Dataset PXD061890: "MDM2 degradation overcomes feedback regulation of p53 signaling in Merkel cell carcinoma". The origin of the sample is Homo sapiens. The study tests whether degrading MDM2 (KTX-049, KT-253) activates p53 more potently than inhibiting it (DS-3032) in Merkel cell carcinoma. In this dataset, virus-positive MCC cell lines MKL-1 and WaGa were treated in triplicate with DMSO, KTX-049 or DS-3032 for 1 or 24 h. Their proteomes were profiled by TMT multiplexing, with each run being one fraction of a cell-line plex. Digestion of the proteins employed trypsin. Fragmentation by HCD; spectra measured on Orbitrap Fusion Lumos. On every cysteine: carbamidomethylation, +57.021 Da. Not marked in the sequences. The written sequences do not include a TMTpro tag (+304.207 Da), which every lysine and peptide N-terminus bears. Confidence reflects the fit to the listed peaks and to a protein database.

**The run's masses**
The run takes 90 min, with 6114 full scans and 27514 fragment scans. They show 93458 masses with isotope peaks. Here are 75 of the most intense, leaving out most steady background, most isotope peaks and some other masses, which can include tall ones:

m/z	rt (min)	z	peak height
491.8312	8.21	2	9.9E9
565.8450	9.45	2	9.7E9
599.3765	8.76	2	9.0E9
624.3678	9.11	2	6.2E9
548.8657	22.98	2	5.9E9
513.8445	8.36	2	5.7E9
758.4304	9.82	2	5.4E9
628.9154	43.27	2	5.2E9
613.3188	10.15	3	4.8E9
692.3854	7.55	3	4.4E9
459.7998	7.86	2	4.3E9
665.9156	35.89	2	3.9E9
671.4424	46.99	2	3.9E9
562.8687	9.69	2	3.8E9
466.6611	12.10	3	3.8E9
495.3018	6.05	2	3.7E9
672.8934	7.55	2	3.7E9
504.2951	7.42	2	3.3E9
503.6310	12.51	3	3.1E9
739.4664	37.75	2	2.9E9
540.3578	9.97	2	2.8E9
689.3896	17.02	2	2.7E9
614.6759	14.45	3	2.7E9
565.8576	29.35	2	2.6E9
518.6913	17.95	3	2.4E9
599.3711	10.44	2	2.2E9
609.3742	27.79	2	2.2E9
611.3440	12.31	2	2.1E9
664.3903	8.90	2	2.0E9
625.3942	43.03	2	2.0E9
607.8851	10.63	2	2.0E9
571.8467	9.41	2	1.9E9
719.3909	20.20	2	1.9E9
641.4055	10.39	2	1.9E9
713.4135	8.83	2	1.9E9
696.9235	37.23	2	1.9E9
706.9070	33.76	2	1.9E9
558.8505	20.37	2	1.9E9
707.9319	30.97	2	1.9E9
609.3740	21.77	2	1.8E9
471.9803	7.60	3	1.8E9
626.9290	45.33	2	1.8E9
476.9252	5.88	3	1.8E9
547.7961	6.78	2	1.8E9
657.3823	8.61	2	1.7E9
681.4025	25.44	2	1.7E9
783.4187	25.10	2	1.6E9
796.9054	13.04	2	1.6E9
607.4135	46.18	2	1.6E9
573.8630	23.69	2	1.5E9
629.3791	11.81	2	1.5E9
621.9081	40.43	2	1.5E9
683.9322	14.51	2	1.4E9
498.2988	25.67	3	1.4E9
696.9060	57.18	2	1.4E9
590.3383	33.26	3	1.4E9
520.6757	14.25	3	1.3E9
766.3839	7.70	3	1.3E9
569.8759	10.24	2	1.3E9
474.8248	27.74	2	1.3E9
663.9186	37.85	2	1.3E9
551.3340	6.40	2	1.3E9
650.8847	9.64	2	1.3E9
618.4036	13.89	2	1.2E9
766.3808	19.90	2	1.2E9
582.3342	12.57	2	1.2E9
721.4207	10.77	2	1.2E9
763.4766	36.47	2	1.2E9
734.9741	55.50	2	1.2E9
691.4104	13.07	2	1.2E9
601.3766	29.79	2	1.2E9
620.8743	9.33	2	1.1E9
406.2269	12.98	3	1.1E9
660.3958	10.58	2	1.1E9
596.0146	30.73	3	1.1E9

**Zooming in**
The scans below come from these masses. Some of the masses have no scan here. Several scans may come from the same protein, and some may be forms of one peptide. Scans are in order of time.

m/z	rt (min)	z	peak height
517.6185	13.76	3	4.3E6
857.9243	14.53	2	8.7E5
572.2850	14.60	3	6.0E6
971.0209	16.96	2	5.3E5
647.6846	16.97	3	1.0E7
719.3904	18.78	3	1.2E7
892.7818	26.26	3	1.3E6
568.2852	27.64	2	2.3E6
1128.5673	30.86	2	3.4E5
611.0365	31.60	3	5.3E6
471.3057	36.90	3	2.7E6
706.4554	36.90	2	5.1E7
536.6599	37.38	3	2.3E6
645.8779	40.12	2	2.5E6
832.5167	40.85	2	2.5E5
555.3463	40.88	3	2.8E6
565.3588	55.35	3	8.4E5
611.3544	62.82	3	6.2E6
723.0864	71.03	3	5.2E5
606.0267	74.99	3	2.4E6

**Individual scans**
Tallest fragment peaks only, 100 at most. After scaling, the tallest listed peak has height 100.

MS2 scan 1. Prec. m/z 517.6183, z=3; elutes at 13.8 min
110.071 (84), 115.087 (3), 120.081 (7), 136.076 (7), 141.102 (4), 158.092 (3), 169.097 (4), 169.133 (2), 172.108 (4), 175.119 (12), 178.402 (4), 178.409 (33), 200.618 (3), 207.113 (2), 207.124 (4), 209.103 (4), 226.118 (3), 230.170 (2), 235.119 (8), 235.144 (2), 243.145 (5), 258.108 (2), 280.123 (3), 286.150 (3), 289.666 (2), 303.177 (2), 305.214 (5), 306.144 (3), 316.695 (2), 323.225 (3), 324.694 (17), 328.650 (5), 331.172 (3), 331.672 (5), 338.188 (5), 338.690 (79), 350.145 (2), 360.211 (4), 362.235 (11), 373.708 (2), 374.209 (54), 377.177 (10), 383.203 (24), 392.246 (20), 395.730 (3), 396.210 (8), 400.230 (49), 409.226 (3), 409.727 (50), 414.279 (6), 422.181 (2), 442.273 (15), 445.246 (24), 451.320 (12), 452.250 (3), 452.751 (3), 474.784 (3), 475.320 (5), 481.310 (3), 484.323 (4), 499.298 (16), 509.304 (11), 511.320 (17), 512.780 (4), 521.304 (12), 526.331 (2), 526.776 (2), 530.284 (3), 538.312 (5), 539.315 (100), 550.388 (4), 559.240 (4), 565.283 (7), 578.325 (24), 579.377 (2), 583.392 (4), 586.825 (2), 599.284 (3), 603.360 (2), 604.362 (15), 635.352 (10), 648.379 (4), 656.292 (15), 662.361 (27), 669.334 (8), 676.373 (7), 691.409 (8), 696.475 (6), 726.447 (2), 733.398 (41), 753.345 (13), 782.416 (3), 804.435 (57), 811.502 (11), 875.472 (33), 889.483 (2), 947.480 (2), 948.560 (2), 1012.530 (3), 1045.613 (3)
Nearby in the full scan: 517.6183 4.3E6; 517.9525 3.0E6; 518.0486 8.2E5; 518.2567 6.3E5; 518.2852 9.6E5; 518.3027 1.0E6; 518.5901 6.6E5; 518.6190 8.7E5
Top candidate: SFHAAAYVPAGR - high
Protein: Multiple epidermal growth factor-like domains protein 8 (MEGF8, Q7Z7M0)
Ions assigned: b2 = 539.315, Imm-H = 110.071, b3++ = 338.690, y8 = 804.435, b4++ = 374.209, b5++ = 409.727, y4 = 400.230, y7 = 733.398, y9 = 875.472, y6 = 662.361, y4-NH3 = 383.203, b6++ = 445.246, b1 = 392.246, a2 = 511.320, y5 = 499.298, b2-H2O = 521.304, y1 = 175.119, Imm-Y = 136.076, Imm-F = 120.081, b3 = 676.373, intact tag = 305.214, internal-PA-CO = 141.102, internal-PA = 169.097, internal-HA = 209.103, a3 = 648.379, y1-NH3 = 158.092, internal-PAG = 226.118, y4++ = 200.618, y3-NH3 = 286.150, y10 = 1012.530, internal-AAY = 306.144, y3 = 303.177, b7++ = 526.776, b6 = 889.483

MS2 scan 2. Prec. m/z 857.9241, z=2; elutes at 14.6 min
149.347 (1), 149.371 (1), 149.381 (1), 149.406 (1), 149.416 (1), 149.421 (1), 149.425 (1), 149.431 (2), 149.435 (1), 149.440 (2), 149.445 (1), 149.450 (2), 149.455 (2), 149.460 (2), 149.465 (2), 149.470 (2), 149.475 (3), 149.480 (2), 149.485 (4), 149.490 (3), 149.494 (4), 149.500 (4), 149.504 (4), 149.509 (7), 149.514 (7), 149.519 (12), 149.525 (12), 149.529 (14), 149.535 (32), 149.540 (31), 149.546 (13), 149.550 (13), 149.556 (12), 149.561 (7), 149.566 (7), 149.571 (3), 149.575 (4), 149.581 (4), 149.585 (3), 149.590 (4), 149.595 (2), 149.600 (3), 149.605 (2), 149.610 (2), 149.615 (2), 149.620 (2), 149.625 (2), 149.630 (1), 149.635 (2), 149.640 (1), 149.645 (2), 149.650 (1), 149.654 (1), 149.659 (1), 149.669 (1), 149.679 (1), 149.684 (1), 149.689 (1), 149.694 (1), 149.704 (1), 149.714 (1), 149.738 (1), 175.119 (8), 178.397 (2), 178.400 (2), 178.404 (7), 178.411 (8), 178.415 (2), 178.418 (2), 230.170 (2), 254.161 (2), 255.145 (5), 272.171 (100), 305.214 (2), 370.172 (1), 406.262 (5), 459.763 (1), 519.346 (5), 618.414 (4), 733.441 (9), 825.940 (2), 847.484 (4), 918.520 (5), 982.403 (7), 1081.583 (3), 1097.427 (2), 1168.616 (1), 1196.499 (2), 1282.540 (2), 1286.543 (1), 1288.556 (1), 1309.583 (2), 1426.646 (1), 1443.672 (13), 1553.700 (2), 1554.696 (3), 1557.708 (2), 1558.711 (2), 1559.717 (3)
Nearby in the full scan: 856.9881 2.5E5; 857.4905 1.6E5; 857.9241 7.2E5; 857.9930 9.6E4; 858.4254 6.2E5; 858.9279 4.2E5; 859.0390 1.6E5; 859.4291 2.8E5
Top candidate: TLVDNAYSCDPR - high
Protein: DnaJ homolog subfamily C member 2 (DNAJC2, Q99543)
Ions assigned: y2 = 272.171, b10 = 1443.672, b4 = 733.441, y1 = 175.119, y8 = 982.403, b6 = 918.520, b2 = 519.346, y2-NH3 = 255.145, b1 = 406.262, b3 = 618.414, b5 = 847.484, b7 = 1081.583, y9 = 1097.427, y2-H2O = 254.161, intact tag = 305.214, y11 = 1309.583, y10 = 1196.499, b8 = 1168.616, b10-NH3 = 1426.646, y3-NH3 = 370.172

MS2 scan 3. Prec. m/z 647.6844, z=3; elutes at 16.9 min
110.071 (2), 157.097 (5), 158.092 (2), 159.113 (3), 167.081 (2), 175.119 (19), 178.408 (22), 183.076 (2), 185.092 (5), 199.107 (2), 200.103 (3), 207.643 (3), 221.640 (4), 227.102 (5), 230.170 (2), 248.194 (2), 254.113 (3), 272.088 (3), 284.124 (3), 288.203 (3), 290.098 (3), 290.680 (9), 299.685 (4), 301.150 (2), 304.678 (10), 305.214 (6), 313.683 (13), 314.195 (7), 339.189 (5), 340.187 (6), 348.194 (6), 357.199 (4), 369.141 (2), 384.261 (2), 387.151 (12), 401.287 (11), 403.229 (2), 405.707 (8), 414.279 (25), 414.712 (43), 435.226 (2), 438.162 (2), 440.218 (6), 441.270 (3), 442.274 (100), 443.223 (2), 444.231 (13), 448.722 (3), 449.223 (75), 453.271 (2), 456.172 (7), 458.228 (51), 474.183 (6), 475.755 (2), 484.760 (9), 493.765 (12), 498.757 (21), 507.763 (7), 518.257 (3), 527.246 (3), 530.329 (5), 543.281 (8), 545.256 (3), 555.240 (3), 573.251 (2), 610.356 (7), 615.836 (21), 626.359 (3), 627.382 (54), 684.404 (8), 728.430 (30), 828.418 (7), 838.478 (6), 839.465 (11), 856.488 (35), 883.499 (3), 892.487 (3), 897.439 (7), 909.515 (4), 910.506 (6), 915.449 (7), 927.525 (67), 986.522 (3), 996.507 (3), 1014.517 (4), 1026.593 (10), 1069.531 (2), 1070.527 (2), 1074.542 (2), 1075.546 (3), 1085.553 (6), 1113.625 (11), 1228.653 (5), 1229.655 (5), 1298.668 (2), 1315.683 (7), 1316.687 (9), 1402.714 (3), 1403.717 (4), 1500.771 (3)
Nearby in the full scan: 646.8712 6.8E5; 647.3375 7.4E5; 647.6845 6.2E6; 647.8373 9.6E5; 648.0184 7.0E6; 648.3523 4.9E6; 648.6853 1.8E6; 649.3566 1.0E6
Top candidate: HPSSDSVAQTPELLR - high
Protein: MAP kinase-activating death domain protein (MADD, Q8WXG6)
Ions assigned: b1 = 442.274, b6-H2O++ = 449.223, y8 = 927.525, y5 = 627.382, b6++ = 458.228, b5++ = 414.712, y7 = 856.488, y6 = 728.430, a1 = 414.279, b7-H2O++ = 498.757, y1 = 175.119, b3++ = 313.683, internal-PSSD = 387.151, y3 = 401.287, y10 = 1113.625, y7-NH3 = 839.465, y9 = 1026.593, b3-H2O++ = 304.678, y12 isotope = 1316.687, b8++ = 543.281, b5-H2O++ = 405.707, b6 = 915.449, b7++ = 507.763, y12 = 1315.683, y5-NH3 = 610.356, b5 = 828.418, y5++ = 314.195, b6-H2O = 897.439, b4-H2O++ = 348.194, internal-PEL = 340.187, y7-H2O = 838.478, internal-PSSDS = 474.183, b8 = 1085.553, intact tag = 305.214, y8-NH3 = 910.506, internal-PS = 185.092, y11 isotope = 1229.655, y11 = 1228.653, internal-PS-CO = 157.097, internal-PE = 227.102, y4 = 530.329, b4++ = 357.199, y8-H2O = 909.515, b7 = 1014.517, y13 isotope = 1403.717, b1++ = 221.640, y2 = 288.203, a7 = 986.522, b3 = 626.359, y13 = 1402.714, internal-AQ = 200.103, internal-SSD = 290.098, internal-SSD-H2O = 272.088, b7-H2O = 996.507, internal-PELL = 453.271, internal-TP = 199.107, y3-NH3 = 384.261, internal-PS-H2O = 167.081, internal-AQT = 301.150, y1-NH3 = 158.092, y12-NH3 = 1298.668, internal-PSSDSV = 573.251, Imm-H = 110.071

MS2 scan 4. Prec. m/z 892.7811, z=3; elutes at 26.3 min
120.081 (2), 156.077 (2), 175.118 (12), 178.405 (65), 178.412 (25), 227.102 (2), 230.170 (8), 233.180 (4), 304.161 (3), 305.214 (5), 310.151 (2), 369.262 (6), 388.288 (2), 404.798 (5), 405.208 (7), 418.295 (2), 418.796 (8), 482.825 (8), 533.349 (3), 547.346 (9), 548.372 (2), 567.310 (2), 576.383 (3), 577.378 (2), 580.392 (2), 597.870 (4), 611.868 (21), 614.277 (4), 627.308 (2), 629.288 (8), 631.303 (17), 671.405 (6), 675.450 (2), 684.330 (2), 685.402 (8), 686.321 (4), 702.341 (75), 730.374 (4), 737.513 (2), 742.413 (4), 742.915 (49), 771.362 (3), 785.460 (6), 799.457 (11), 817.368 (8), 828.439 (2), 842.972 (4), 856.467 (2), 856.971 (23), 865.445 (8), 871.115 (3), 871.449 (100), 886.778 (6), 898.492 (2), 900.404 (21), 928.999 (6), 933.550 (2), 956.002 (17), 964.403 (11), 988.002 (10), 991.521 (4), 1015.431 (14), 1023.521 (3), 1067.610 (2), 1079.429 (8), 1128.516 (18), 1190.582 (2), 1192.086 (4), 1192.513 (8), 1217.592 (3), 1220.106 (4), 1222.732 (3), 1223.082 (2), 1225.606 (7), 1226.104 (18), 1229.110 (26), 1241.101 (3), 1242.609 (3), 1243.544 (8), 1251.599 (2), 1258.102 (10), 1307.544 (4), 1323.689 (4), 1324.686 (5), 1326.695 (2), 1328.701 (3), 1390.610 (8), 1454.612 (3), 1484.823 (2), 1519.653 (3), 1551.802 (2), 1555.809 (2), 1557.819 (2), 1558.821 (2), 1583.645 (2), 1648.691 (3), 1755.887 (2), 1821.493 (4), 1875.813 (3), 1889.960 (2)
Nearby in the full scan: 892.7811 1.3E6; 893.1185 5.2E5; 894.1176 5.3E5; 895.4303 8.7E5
Top candidate: KVQEEFDIDM[+15.9949]DAPETER - high
Protein: Calmodulin regulator protein PCP4 (PCP4, P48539)
Ions assigned: parent-CH4SO+++ = 871.449, y6 = 702.341, b7++ = 742.915, b9++ = 856.971, y8-CH4SO = 900.404, b5++ = 611.868, y10-CH4SO = 1128.516, y5 = 631.303, y9-CH4SO = 1015.431, y1 = 175.118, b8++ = 799.457, y8 = 964.403, b11++ = 988.002, b4++ = 547.346, b6++ = 685.402, b3++ = 482.825, b2++ = 418.796, y10 = 1192.513, y11-CH4SO = 1243.544, y12-CH4SO = 1390.610, y9 = 1079.429, y7 = 817.368, y3 = 405.208, parent-H2O+++ = 886.778, b1++ = 369.262, intact tag = 305.214, y11 = 1307.544, y5-NH3 = 614.277, y14-CH4SO = 1648.691, y13-CH4SO = 1519.653, y12 = 1454.612, y16-CH4SO = 1875.813, b5 = 1222.732, y2 = 304.161, b12++ = 1023.521, b16-H2O++ = 1242.609, b1 = 737.513, y13 = 1583.645, Imm-F = 120.081, y6-H2O = 684.330, b7 = 1484.823

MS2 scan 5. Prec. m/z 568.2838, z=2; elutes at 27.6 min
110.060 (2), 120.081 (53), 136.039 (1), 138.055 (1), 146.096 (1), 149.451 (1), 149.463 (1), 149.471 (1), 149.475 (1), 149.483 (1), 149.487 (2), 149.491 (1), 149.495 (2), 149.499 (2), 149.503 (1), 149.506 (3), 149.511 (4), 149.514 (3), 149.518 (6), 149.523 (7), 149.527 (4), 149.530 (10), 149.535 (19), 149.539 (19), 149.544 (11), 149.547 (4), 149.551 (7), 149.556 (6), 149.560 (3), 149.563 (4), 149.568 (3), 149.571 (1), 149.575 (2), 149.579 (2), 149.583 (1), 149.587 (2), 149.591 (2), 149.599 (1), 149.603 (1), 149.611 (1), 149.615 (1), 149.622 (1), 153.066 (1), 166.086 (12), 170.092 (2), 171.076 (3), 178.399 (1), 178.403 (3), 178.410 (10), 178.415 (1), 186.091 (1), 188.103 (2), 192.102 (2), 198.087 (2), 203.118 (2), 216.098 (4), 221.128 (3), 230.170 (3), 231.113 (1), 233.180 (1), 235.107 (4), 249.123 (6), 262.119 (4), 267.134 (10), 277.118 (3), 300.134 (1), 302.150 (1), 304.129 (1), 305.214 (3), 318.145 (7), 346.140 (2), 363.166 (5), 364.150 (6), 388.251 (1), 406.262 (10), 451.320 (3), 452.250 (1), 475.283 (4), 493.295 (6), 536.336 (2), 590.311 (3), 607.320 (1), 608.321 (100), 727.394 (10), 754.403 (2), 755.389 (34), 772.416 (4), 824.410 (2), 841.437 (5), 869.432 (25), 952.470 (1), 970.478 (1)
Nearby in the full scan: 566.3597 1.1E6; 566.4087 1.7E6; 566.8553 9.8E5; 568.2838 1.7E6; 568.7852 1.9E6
Top candidate: TSDFNTF - high
Protein: Cysteine and histidine-rich domain-containing protein 1 (CHORDC1, Q9UHD1)
Ions assigned: b3 = 608.321, Imm-F = 120.081, b4 = 755.389, b5 = 869.432, y1 = 166.086, y2 = 267.134, b1 = 406.262, a4 = 727.394, b2 = 493.295, y3-NH3 = 364.150, y2-H2O = 249.123, y3-H2O = 363.166, a5 = 841.437, b2-H2O = 475.283, internal-FN = 262.119, internal-NT = 216.098, b3-H2O = 590.311, intact tag = 305.214, internal-NT-CO = 188.103, internal-NT-H2O = 198.087, b6-H2O = 952.470, b6 = 970.478

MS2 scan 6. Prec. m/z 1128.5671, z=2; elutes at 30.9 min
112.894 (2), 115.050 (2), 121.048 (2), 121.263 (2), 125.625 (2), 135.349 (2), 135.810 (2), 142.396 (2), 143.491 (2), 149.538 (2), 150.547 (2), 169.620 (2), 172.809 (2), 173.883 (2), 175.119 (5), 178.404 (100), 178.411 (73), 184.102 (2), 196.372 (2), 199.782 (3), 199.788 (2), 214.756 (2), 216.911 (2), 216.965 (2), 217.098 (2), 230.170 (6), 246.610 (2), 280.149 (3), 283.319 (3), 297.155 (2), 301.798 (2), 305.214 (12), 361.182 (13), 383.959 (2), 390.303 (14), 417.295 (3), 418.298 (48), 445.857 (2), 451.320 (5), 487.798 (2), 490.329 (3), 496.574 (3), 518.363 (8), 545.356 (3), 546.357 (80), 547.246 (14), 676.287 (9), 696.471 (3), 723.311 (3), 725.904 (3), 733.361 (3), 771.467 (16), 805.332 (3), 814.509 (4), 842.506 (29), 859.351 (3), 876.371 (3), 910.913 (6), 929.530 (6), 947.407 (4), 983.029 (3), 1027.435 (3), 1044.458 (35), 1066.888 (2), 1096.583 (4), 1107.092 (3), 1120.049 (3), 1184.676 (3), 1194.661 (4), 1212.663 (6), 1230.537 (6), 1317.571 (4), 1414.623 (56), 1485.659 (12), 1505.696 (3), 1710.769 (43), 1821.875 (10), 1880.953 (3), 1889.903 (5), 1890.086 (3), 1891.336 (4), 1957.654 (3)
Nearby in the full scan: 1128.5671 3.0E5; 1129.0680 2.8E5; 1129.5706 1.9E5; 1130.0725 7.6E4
Top candidate: LQPQAPSWPAAEEGEGER - high
Protein: AP-5 complex subunit beta-1 (AP5B1, Q2VPB7)
Ions assigned: b2 = 546.357, y13 = 1414.623, b1 = 418.298, y16 = 1710.769, y10 = 1044.458, b5 = 842.506, b4 = 771.467, a1 = 390.303, y5 = 547.246, y3 = 361.182, intact tag = 305.214, y14 = 1485.659, y6 = 676.287, a2 = 518.363, y11 = 1230.537, b8 = 1212.663, y17-H2O++ = 910.913, y1 = 175.119, y9 = 947.407, y12 = 1317.571, b8-H2O = 1194.661, a5 = 814.509, y10-NH3 = 1027.435, a8 = 1184.676, y7 = 805.332, parent-NH3++ = 1120.049, y8 = 876.371, internal-PQA = 297.155

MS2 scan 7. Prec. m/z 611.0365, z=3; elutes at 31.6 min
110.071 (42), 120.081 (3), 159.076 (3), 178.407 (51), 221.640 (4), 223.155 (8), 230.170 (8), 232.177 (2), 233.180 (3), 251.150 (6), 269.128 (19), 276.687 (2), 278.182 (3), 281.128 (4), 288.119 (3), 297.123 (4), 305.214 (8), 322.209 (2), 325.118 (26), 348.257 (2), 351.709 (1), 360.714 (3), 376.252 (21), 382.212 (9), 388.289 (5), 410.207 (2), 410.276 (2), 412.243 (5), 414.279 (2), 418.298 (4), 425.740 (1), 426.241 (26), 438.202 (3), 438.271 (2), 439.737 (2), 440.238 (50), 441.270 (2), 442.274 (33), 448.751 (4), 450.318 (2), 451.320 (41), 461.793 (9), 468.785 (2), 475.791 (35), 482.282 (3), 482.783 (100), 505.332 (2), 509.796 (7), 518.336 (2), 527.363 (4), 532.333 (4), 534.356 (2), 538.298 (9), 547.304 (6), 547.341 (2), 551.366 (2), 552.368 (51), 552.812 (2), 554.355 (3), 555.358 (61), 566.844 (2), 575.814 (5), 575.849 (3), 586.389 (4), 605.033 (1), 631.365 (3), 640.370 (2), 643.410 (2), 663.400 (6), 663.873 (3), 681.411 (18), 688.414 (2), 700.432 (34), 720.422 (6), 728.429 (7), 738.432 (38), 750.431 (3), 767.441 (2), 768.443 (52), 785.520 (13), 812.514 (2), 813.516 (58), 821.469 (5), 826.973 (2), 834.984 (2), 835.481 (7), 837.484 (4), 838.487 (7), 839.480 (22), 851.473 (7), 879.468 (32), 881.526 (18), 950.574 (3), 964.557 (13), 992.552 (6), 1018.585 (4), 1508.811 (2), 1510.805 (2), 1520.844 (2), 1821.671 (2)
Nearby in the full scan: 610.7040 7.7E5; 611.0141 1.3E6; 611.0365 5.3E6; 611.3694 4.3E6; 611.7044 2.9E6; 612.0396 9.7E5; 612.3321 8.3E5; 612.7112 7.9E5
Top candidate: APLGGIHISETK - high
Protein: Disco-interacting protein 2 homolog A (DIP2A, Q14689)
Ions assigned: b6 = 813.516, y4 = 768.443, y2 = 552.368, Imm-H = 110.071, y1 = 451.320, b7++ = 475.791, b5 = 700.432, b1 = 376.252, y3 = 681.411, y5 = 881.526, a6 = 785.520, intact tag = 305.214, y11++ = 728.429, y6++ = 509.796, y3-H2O = 663.400, y6 = 1018.585, b8++ = 532.333, b3 = 586.389, y4-H2O = 750.431, b9++ = 575.849, b7 = 950.574, b10-H2O++ = 631.365, b9-H2O++ = 566.844, y2++ = 276.687, b4 = 643.410, y5++ = 441.270, a1 = 348.257, b10++ = 640.370, y2-H2O = 534.356, internal-PLGGI = 438.271, parent-H2O+++ = 605.033

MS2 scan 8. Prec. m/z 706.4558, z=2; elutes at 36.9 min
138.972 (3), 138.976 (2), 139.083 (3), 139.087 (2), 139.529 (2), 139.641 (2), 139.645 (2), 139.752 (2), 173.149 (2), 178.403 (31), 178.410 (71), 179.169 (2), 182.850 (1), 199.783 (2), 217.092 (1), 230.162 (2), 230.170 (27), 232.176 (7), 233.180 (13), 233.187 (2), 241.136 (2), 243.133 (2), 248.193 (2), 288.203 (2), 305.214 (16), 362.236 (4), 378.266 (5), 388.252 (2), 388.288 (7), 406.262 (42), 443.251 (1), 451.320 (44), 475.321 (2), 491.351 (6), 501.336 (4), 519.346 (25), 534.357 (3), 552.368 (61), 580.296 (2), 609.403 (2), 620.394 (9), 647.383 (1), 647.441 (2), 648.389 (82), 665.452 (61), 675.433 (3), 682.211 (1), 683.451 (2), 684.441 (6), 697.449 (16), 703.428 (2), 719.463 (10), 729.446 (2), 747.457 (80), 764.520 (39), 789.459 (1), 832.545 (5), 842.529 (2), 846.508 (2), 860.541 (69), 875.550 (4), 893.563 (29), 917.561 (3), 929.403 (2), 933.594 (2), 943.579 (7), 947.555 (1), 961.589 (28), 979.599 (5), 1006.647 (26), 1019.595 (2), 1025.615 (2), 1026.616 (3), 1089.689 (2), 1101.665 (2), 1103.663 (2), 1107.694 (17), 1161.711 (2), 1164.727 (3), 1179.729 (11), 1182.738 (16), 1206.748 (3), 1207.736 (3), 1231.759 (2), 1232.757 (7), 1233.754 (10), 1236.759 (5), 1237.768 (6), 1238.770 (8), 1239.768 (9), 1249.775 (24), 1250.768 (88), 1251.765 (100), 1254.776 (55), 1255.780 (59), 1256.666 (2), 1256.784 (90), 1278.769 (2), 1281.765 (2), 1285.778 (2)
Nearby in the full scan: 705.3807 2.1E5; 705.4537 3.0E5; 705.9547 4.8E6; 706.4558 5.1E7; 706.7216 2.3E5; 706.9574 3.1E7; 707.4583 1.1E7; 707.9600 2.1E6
Top candidate: TLEVLTK - high
Protein: RNA-binding protein 26 (RBM26, Q5T8P6) (or a close relative)
Ions assigned: b3 = 648.389, b4 = 747.457, b5 = 860.541, y2 = 552.368, y3 = 665.452, y1 = 451.320, b1 = 406.262, y4 = 764.520, y5 = 893.563, b6 = 961.589, y6 = 1006.647, b2 = 519.346, intact tag = 305.214, parent-H2O++ = 697.449, a4 = 719.463, a3 = 620.394, b6-H2O = 943.579, a2 = 491.351, a1 = 378.266, a5 = 832.545, y5-H2O = 875.550, b2-H2O = 501.336, y2-H2O = 534.357, b4-H2O = 729.446, a6 = 933.594, y3-H2O = 647.441, internal-LE = 243.133, b5-H2O = 842.529, internal-EVLT = 443.251

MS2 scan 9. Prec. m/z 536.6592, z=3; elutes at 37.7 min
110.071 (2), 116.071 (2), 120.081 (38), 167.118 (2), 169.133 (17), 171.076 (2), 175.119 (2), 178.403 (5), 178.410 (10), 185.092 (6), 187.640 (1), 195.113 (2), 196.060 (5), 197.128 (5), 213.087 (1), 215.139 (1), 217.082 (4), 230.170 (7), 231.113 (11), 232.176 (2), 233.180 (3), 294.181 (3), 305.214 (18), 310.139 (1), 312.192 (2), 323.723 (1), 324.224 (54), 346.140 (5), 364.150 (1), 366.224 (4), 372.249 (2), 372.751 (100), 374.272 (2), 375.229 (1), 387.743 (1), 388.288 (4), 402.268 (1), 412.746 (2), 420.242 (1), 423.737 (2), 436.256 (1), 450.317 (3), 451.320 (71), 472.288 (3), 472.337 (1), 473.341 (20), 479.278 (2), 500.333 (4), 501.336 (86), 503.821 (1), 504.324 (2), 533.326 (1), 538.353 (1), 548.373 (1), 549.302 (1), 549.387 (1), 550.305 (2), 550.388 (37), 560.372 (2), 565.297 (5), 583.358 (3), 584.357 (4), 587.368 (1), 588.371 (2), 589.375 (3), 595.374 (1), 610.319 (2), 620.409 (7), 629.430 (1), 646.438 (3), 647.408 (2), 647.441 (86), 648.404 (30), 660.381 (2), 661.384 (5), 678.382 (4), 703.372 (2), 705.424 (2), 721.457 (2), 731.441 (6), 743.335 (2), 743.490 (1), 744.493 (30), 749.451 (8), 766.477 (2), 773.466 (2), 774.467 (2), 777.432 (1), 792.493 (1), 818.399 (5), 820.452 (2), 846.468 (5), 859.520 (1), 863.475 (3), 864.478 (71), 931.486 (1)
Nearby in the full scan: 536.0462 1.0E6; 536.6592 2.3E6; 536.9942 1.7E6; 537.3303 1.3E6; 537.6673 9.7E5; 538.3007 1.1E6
Top candidate: PVFTDPPVK - high
Protein: Peptidyl-prolyl cis-trans isomerase NIMA-interacting 4 (PIN4, Q9Y237)
Ions assigned: y4++ = 372.751, b2 = 501.336, y3 = 647.441, b5 = 864.478, y1 = 451.320, y3++ = 324.224, Imm-F = 120.081, y2 = 550.388, b3 = 648.404, y4 = 744.493, a2 = 473.341, intact tag = 305.214, internal-PV-CO = 169.133, b4 = 749.451, a3 = 620.409, internal-DP-CO = 185.092, b4-H2O = 731.441, b5-H2O = 846.468, internal-PV = 197.128, internal-FTD-H2O = 346.140, internal-TD = 217.082, internal-PPV = 294.181, a1 = 374.272, internal-PP = 195.113, a4 = 721.457, internal-PP-CO = 167.118, internal-FTD = 364.150, internal-DP = 213.087, b1 = 402.268, y3-H2O = 629.430, y5 = 859.520, internal-DPP = 310.139

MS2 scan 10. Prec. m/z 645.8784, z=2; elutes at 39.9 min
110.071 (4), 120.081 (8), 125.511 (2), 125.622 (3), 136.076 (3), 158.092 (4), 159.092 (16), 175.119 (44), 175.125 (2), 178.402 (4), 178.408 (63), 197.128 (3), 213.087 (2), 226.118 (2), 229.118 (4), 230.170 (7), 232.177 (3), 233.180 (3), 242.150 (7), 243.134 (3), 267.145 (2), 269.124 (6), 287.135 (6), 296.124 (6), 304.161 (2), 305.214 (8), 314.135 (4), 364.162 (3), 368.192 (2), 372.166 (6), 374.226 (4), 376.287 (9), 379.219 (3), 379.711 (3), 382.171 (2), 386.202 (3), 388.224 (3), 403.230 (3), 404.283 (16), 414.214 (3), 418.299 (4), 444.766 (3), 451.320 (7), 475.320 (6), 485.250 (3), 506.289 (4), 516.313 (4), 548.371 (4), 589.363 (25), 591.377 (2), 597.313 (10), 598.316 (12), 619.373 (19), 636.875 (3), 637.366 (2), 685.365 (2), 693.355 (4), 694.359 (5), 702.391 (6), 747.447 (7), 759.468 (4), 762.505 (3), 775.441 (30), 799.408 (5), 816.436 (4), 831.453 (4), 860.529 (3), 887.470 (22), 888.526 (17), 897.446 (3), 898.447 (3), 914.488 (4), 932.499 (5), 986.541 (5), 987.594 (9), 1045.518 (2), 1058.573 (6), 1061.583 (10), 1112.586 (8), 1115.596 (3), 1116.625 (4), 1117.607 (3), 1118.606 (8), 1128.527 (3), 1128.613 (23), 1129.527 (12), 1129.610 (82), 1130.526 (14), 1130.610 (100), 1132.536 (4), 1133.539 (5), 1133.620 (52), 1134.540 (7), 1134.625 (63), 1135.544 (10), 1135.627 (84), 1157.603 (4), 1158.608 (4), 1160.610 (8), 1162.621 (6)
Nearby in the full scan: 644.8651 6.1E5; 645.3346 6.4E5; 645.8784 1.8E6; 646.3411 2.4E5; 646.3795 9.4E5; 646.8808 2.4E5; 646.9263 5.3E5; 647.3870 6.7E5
Top candidate: VANWLVER - high
Protein: Protein arginine N-methyltransferase 9 (PRMT9, Q6P2P2)
Ions assigned: y1 = 175.119, b4 = 775.441, b3 = 589.363, y7 = 887.470, b5 = 888.526, b1 = 404.283, Imm-W = 159.092, a1 = 376.287, b6 = 987.594, intact tag = 305.214, a4 = 747.447, y5 = 702.391, y2-NH3 = 287.135, b2 = 475.320, internal-ANW = 372.166, y6-NH3 = 799.408, y1-NH3 = 158.092, y4 = 516.313, y6 = 816.436, y3-NH3 = 386.202, internal-ANWL = 485.250, internal-NWL = 414.214, parent-H2O++ = 636.875, y3 = 403.230, a5 = 860.529, y2 = 304.161, parent-NH3++ = 637.366, y5-NH3 = 685.365

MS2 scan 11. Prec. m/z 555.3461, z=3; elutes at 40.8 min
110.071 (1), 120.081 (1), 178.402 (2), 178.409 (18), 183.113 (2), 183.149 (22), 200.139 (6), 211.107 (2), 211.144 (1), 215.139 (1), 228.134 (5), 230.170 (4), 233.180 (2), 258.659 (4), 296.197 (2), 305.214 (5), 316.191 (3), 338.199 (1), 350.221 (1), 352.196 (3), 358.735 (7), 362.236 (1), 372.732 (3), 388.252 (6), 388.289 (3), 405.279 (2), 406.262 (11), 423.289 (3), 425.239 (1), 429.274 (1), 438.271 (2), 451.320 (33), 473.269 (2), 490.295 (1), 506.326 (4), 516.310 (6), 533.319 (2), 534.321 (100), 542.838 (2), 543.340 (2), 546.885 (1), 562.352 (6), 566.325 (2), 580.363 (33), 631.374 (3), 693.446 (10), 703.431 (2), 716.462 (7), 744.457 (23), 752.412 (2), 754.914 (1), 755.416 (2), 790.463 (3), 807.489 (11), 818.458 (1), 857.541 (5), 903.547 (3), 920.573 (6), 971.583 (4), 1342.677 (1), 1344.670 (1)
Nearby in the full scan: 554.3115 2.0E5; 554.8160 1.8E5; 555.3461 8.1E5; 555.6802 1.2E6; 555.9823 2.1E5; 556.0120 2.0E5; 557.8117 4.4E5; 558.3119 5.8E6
Top candidate: TQPILNLEK - high
Protein: MAP kinase-activating death domain protein (MADD, Q8WXG6)
Ions assigned: b2 = 534.321, y1 = 451.320, y2 = 580.363, b4 = 744.457, internal-PI-CO = 183.149, b1 = 406.262, y4 = 807.489, y3 = 693.446, a4 = 716.462, internal-LN-CO = 200.139, y2-H2O = 562.352, y5 = 920.573, b2-H2O = 516.310, internal-LN = 228.134, b5 = 857.541, intact tag = 305.214, b6 = 971.583, a2 = 506.326, y5-NH3 = 903.547, b3 = 631.374, y4-NH3 = 790.463, internal-PILN = 438.271, internal-PI = 211.144

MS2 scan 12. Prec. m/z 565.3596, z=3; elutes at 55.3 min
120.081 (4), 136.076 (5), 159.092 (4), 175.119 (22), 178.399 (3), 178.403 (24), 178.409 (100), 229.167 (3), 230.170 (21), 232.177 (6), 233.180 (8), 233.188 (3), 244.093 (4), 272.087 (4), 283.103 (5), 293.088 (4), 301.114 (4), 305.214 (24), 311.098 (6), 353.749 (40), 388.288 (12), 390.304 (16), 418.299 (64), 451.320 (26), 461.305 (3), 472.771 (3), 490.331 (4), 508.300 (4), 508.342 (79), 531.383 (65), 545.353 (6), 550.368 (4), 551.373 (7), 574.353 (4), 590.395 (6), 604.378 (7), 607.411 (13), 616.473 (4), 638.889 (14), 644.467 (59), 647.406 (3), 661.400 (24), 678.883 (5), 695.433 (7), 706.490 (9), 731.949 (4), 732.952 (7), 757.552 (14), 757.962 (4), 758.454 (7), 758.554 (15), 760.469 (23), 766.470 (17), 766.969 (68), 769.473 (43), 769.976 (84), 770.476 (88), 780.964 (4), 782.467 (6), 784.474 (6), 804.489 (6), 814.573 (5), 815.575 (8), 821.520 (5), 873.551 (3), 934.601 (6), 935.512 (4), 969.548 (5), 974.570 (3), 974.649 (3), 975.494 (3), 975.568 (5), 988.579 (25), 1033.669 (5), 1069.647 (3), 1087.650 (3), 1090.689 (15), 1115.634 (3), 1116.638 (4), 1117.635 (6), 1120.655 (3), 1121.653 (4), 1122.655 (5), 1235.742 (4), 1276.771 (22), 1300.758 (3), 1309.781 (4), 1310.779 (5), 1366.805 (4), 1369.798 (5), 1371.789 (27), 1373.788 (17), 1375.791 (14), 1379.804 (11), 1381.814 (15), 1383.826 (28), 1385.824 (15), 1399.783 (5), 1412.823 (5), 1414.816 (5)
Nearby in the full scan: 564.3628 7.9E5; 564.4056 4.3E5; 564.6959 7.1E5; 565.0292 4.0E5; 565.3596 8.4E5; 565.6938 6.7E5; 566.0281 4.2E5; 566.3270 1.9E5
Top candidate: LWGVIDVKR - high
Protein: Cysteine and histidine-rich domain-containing protein 1 (CHORDC1, Q9UHD1)
Ions assigned: b1 = 418.299, y3++ = 353.749, b6 = 988.579, b3 = 661.400, intact tag = 305.214, b4 = 760.469, y8 = 1276.771, y1 = 175.119, a1 = 390.304, y7 = 1090.689, y8++ = 638.889, y3 = 706.490, b2 = 604.378, y5 = 934.601, y2-NH3 = 590.395, y4-NH3 = 804.489, y4 = 821.520, y6 = 1033.669, Imm-W = 159.092, b5 = 873.551, b7 = 1087.650, internal-DVK = 647.406

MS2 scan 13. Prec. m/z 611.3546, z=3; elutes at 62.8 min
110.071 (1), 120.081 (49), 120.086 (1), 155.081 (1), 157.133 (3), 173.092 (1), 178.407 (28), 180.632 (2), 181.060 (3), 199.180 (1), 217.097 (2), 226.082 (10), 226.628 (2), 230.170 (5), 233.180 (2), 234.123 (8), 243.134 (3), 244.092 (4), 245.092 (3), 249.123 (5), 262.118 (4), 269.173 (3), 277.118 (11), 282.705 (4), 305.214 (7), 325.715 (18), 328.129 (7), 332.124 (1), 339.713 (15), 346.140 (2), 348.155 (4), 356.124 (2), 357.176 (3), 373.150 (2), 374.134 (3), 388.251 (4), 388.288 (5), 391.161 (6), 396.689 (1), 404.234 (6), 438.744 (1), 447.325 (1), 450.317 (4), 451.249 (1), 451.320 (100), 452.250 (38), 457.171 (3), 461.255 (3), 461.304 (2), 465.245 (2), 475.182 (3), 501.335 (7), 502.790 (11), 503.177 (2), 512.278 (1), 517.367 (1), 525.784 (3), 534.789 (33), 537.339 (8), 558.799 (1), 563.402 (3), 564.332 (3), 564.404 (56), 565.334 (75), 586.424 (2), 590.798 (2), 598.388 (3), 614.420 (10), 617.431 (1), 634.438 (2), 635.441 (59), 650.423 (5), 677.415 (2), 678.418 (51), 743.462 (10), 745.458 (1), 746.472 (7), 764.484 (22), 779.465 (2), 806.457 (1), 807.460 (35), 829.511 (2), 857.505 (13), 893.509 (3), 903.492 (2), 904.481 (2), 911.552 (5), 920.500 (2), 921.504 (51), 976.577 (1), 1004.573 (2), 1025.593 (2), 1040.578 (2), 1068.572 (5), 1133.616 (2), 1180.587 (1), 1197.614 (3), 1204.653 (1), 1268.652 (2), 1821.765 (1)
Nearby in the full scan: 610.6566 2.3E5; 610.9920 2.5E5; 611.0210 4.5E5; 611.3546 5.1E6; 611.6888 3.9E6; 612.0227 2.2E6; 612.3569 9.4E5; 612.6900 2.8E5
Top candidate: M[+15.9949]IIENFEALK - high
Protein: RNA-binding protein 26 (RBM26, Q5T8P6)
Ions assigned: y1 = 451.320, b2 = 565.334, y3 = 635.441, y2 = 564.404, b3 = 678.418, b5 = 921.504, Imm-F = 120.081, b1 = 452.250, b4 = 807.460, y4 = 764.484, b5-CH4SO = 857.505, internal-FE = 277.118, b3-CH4SO = 614.420, b4-CH4SO = 743.462, internal-EN-H2O = 226.082, a2 = 537.339, internal-NF-CO = 234.123, b2-CH4SO = 501.335, intact tag = 305.214, y4-H2O = 746.472, internal-ENF = 391.161, b6 = 1068.572, internal-FE-CO = 249.123, a3 = 650.423, y5 = 911.552, internal-EN = 244.092, internal-NF = 262.118, y2++ = 282.705, internal-FEA = 348.155, internal-IE = 243.134, a5 = 893.509, b7 = 1197.614, internal-IEN = 357.176, b5-H2O = 903.492, y6 = 1025.593, internal-ENF-H2O = 373.150, a6 = 1040.578, b8 = 1268.652, a4 = 779.465, b7-CH4SO = 1133.616, b5-NH3 = 904.481, b6-CH4SO = 1004.573, y3-H2O = 617.431, b7-NH3 = 1180.587, b8-CH4SO = 1204.653

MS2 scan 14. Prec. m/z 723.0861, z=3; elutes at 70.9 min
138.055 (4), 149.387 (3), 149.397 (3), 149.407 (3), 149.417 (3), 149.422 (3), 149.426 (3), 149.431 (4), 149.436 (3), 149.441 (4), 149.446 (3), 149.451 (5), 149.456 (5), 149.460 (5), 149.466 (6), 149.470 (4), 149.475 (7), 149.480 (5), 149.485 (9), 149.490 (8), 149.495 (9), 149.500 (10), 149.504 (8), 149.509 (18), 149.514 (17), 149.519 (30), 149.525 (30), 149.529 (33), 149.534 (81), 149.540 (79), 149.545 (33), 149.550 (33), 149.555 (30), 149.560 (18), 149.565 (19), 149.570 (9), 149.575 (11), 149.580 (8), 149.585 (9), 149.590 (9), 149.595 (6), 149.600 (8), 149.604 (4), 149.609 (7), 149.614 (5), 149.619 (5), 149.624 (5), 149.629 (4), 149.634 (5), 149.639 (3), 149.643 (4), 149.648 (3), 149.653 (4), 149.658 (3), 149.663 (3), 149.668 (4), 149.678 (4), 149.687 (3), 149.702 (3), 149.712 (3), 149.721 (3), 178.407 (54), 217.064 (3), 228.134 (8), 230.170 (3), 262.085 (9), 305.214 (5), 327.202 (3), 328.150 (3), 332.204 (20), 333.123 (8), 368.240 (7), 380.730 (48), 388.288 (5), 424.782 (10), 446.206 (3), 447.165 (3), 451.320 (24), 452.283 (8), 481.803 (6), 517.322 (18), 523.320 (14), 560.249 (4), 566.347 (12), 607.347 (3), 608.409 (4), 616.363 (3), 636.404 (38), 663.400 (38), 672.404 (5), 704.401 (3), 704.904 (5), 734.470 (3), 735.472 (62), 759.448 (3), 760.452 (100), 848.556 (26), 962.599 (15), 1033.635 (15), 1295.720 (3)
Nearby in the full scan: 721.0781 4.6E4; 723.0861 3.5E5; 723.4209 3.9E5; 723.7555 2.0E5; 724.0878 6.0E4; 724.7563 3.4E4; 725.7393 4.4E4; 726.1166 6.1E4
Top candidate: FAIVLNAM[+15.9949]NLPPDK - high
Protein: Formin-like protein 2 (FMNL2, Q96PY5)
Ions assigned: y4 = 760.452, b4 = 735.472, y4++ = 380.730, b3 = 636.404, y3 = 663.400, b5 = 848.556, y1 = 451.320, y3++ = 332.204, b6 = 962.599, b7 = 1033.635, b2 = 523.320, y2 = 566.347, internal-NAM[+15.9949] = 333.123, b1 = 452.283, intact tag = 305.214, a3 = 608.409, internal-VLN = 327.202, internal-NAM[+15.9949]N = 447.165, internal-LNAM[+15.9949] = 446.206

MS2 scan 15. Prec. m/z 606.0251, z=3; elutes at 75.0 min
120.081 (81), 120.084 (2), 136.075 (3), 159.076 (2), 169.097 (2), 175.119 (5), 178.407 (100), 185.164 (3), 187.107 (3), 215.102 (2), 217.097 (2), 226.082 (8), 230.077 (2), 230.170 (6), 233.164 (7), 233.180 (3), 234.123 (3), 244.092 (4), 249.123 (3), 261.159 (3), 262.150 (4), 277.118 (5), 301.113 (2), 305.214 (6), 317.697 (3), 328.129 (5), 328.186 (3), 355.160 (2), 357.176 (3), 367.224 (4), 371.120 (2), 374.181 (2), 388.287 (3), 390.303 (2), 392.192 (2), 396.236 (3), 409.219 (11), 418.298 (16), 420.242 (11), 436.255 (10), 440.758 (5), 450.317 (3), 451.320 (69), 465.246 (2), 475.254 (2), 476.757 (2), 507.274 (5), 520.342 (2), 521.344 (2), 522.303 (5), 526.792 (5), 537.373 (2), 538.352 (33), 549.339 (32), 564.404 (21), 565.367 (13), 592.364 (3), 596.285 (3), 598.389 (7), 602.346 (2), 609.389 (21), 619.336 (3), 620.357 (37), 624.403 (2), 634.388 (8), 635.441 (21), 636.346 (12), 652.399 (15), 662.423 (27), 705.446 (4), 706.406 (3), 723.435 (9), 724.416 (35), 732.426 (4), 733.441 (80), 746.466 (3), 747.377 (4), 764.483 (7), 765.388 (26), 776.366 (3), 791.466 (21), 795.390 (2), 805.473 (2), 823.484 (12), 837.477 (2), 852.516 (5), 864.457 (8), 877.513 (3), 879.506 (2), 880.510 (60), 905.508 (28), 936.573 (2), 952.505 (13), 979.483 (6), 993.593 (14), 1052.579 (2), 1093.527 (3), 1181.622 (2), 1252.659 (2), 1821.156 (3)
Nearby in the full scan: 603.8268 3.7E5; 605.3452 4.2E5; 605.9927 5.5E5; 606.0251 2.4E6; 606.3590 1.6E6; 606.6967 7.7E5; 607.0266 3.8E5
Against scan 13, the neutral mass is about 15.99 Da lighter. Shared peaks include that scan's y1, y2, y3 and y4. Moved by the same mass: that scan's b1 to 436.255, b2 to 549.339, b3 to 662.423, b4 to 791.466, b5 to 905.508.
Top candidate: MIIENFEALK - high
Protein: RNA-binding protein 26 (RBM26, Q5T8P6)
Ions assigned: Imm-F = 120.081, y1 = 451.320, b2 = 549.339, b5 = 905.508, b3 = 662.423, y3 = 635.441, b4 = 791.466, y2 = 564.404, b1 = 436.255, y4 = 764.483, intact tag = 305.214, internal-IEN = 357.176, y4-H2O = 746.466, a5 = 877.513, a2 = 521.344, b6 = 1052.579, b8 = 1252.659, b7 = 1181.622
Probably co-isolated: DSLIFLVDASK (3+, m/z 606.03): b2 = 507.274, y2 = 538.352, y3 = 609.389, b3 = 620.357, y4 = 724.416, b4 = 733.441, y5 = 823.484, b5 = 880.510, y6 = 936.573, b6 = 993.593

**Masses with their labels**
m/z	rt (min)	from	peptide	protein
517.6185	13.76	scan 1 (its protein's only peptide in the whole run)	SFHAAAYVPAGR	MEGF8 (rests on one peptide)
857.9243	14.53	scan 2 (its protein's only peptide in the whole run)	TLVDNAYSCDPR	DNAJC2 (rests on one peptide)
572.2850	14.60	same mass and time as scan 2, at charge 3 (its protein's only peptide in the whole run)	TLVDNAYSCDPR	DNAJC2 (rests on one peptide)
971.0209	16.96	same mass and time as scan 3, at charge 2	HPSSDSVAQTPELLR	MADD
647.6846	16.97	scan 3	HPSSDSVAQTPELLR	MADD
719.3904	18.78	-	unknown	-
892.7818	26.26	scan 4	KVQEEFDIDM[+15.9949]DAPETER	PCP4
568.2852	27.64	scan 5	TSDFNTF	CHORDC1
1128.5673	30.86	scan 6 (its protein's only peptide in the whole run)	LQPQAPSWPAAEEGEGER	AP5B1 (rests on one peptide)
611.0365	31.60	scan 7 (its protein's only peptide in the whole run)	APLGGIHISETK	DIP2A (rests on one peptide)
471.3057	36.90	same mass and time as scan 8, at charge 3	TLEVLTK	RBM26 (or a close relative)
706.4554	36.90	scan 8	TLEVLTK	RBM26 (or a close relative)
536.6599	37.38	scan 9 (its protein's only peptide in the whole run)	PVFTDPPVK	PIN4 (rests on one peptide)
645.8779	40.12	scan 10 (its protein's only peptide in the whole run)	VANWLVER	PRMT9 (rests on one peptide)
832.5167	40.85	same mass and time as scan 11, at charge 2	TQPILNLEK	MADD
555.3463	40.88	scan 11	TQPILNLEK	MADD
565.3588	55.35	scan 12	LWGVIDVKR	CHORDC1
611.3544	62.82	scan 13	M[+15.9949]IIENFEALK	RBM26
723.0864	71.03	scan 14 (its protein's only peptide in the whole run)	FAIVLNAM[+15.9949]NLPPDK	FMNL2 (rests on one peptide)
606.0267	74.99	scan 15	MIIENFEALK	RBM26

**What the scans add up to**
- Scans 3 and 11: 2 peptides of MAP kinase-activating death domain protein (MADD, Q8WXG6). These scans cover residues 22-36 and 439-447 of its 1647 residues.
- Scans 5 and 12: 2 peptides of Cysteine and histidine-rich domain-containing protein 1 (CHORDC1, Q9UHD1). These scans cover residues 199-205 and 282-290 of its 332 residues.
- Scans 8, 13 and 15: 2 peptides of RNA-binding protein 26 (RBM26, Q5T8P6). These scans cover residues 5-14 and 776-782 of its 1007 residues. 1 of the peptides could also come from a close relative.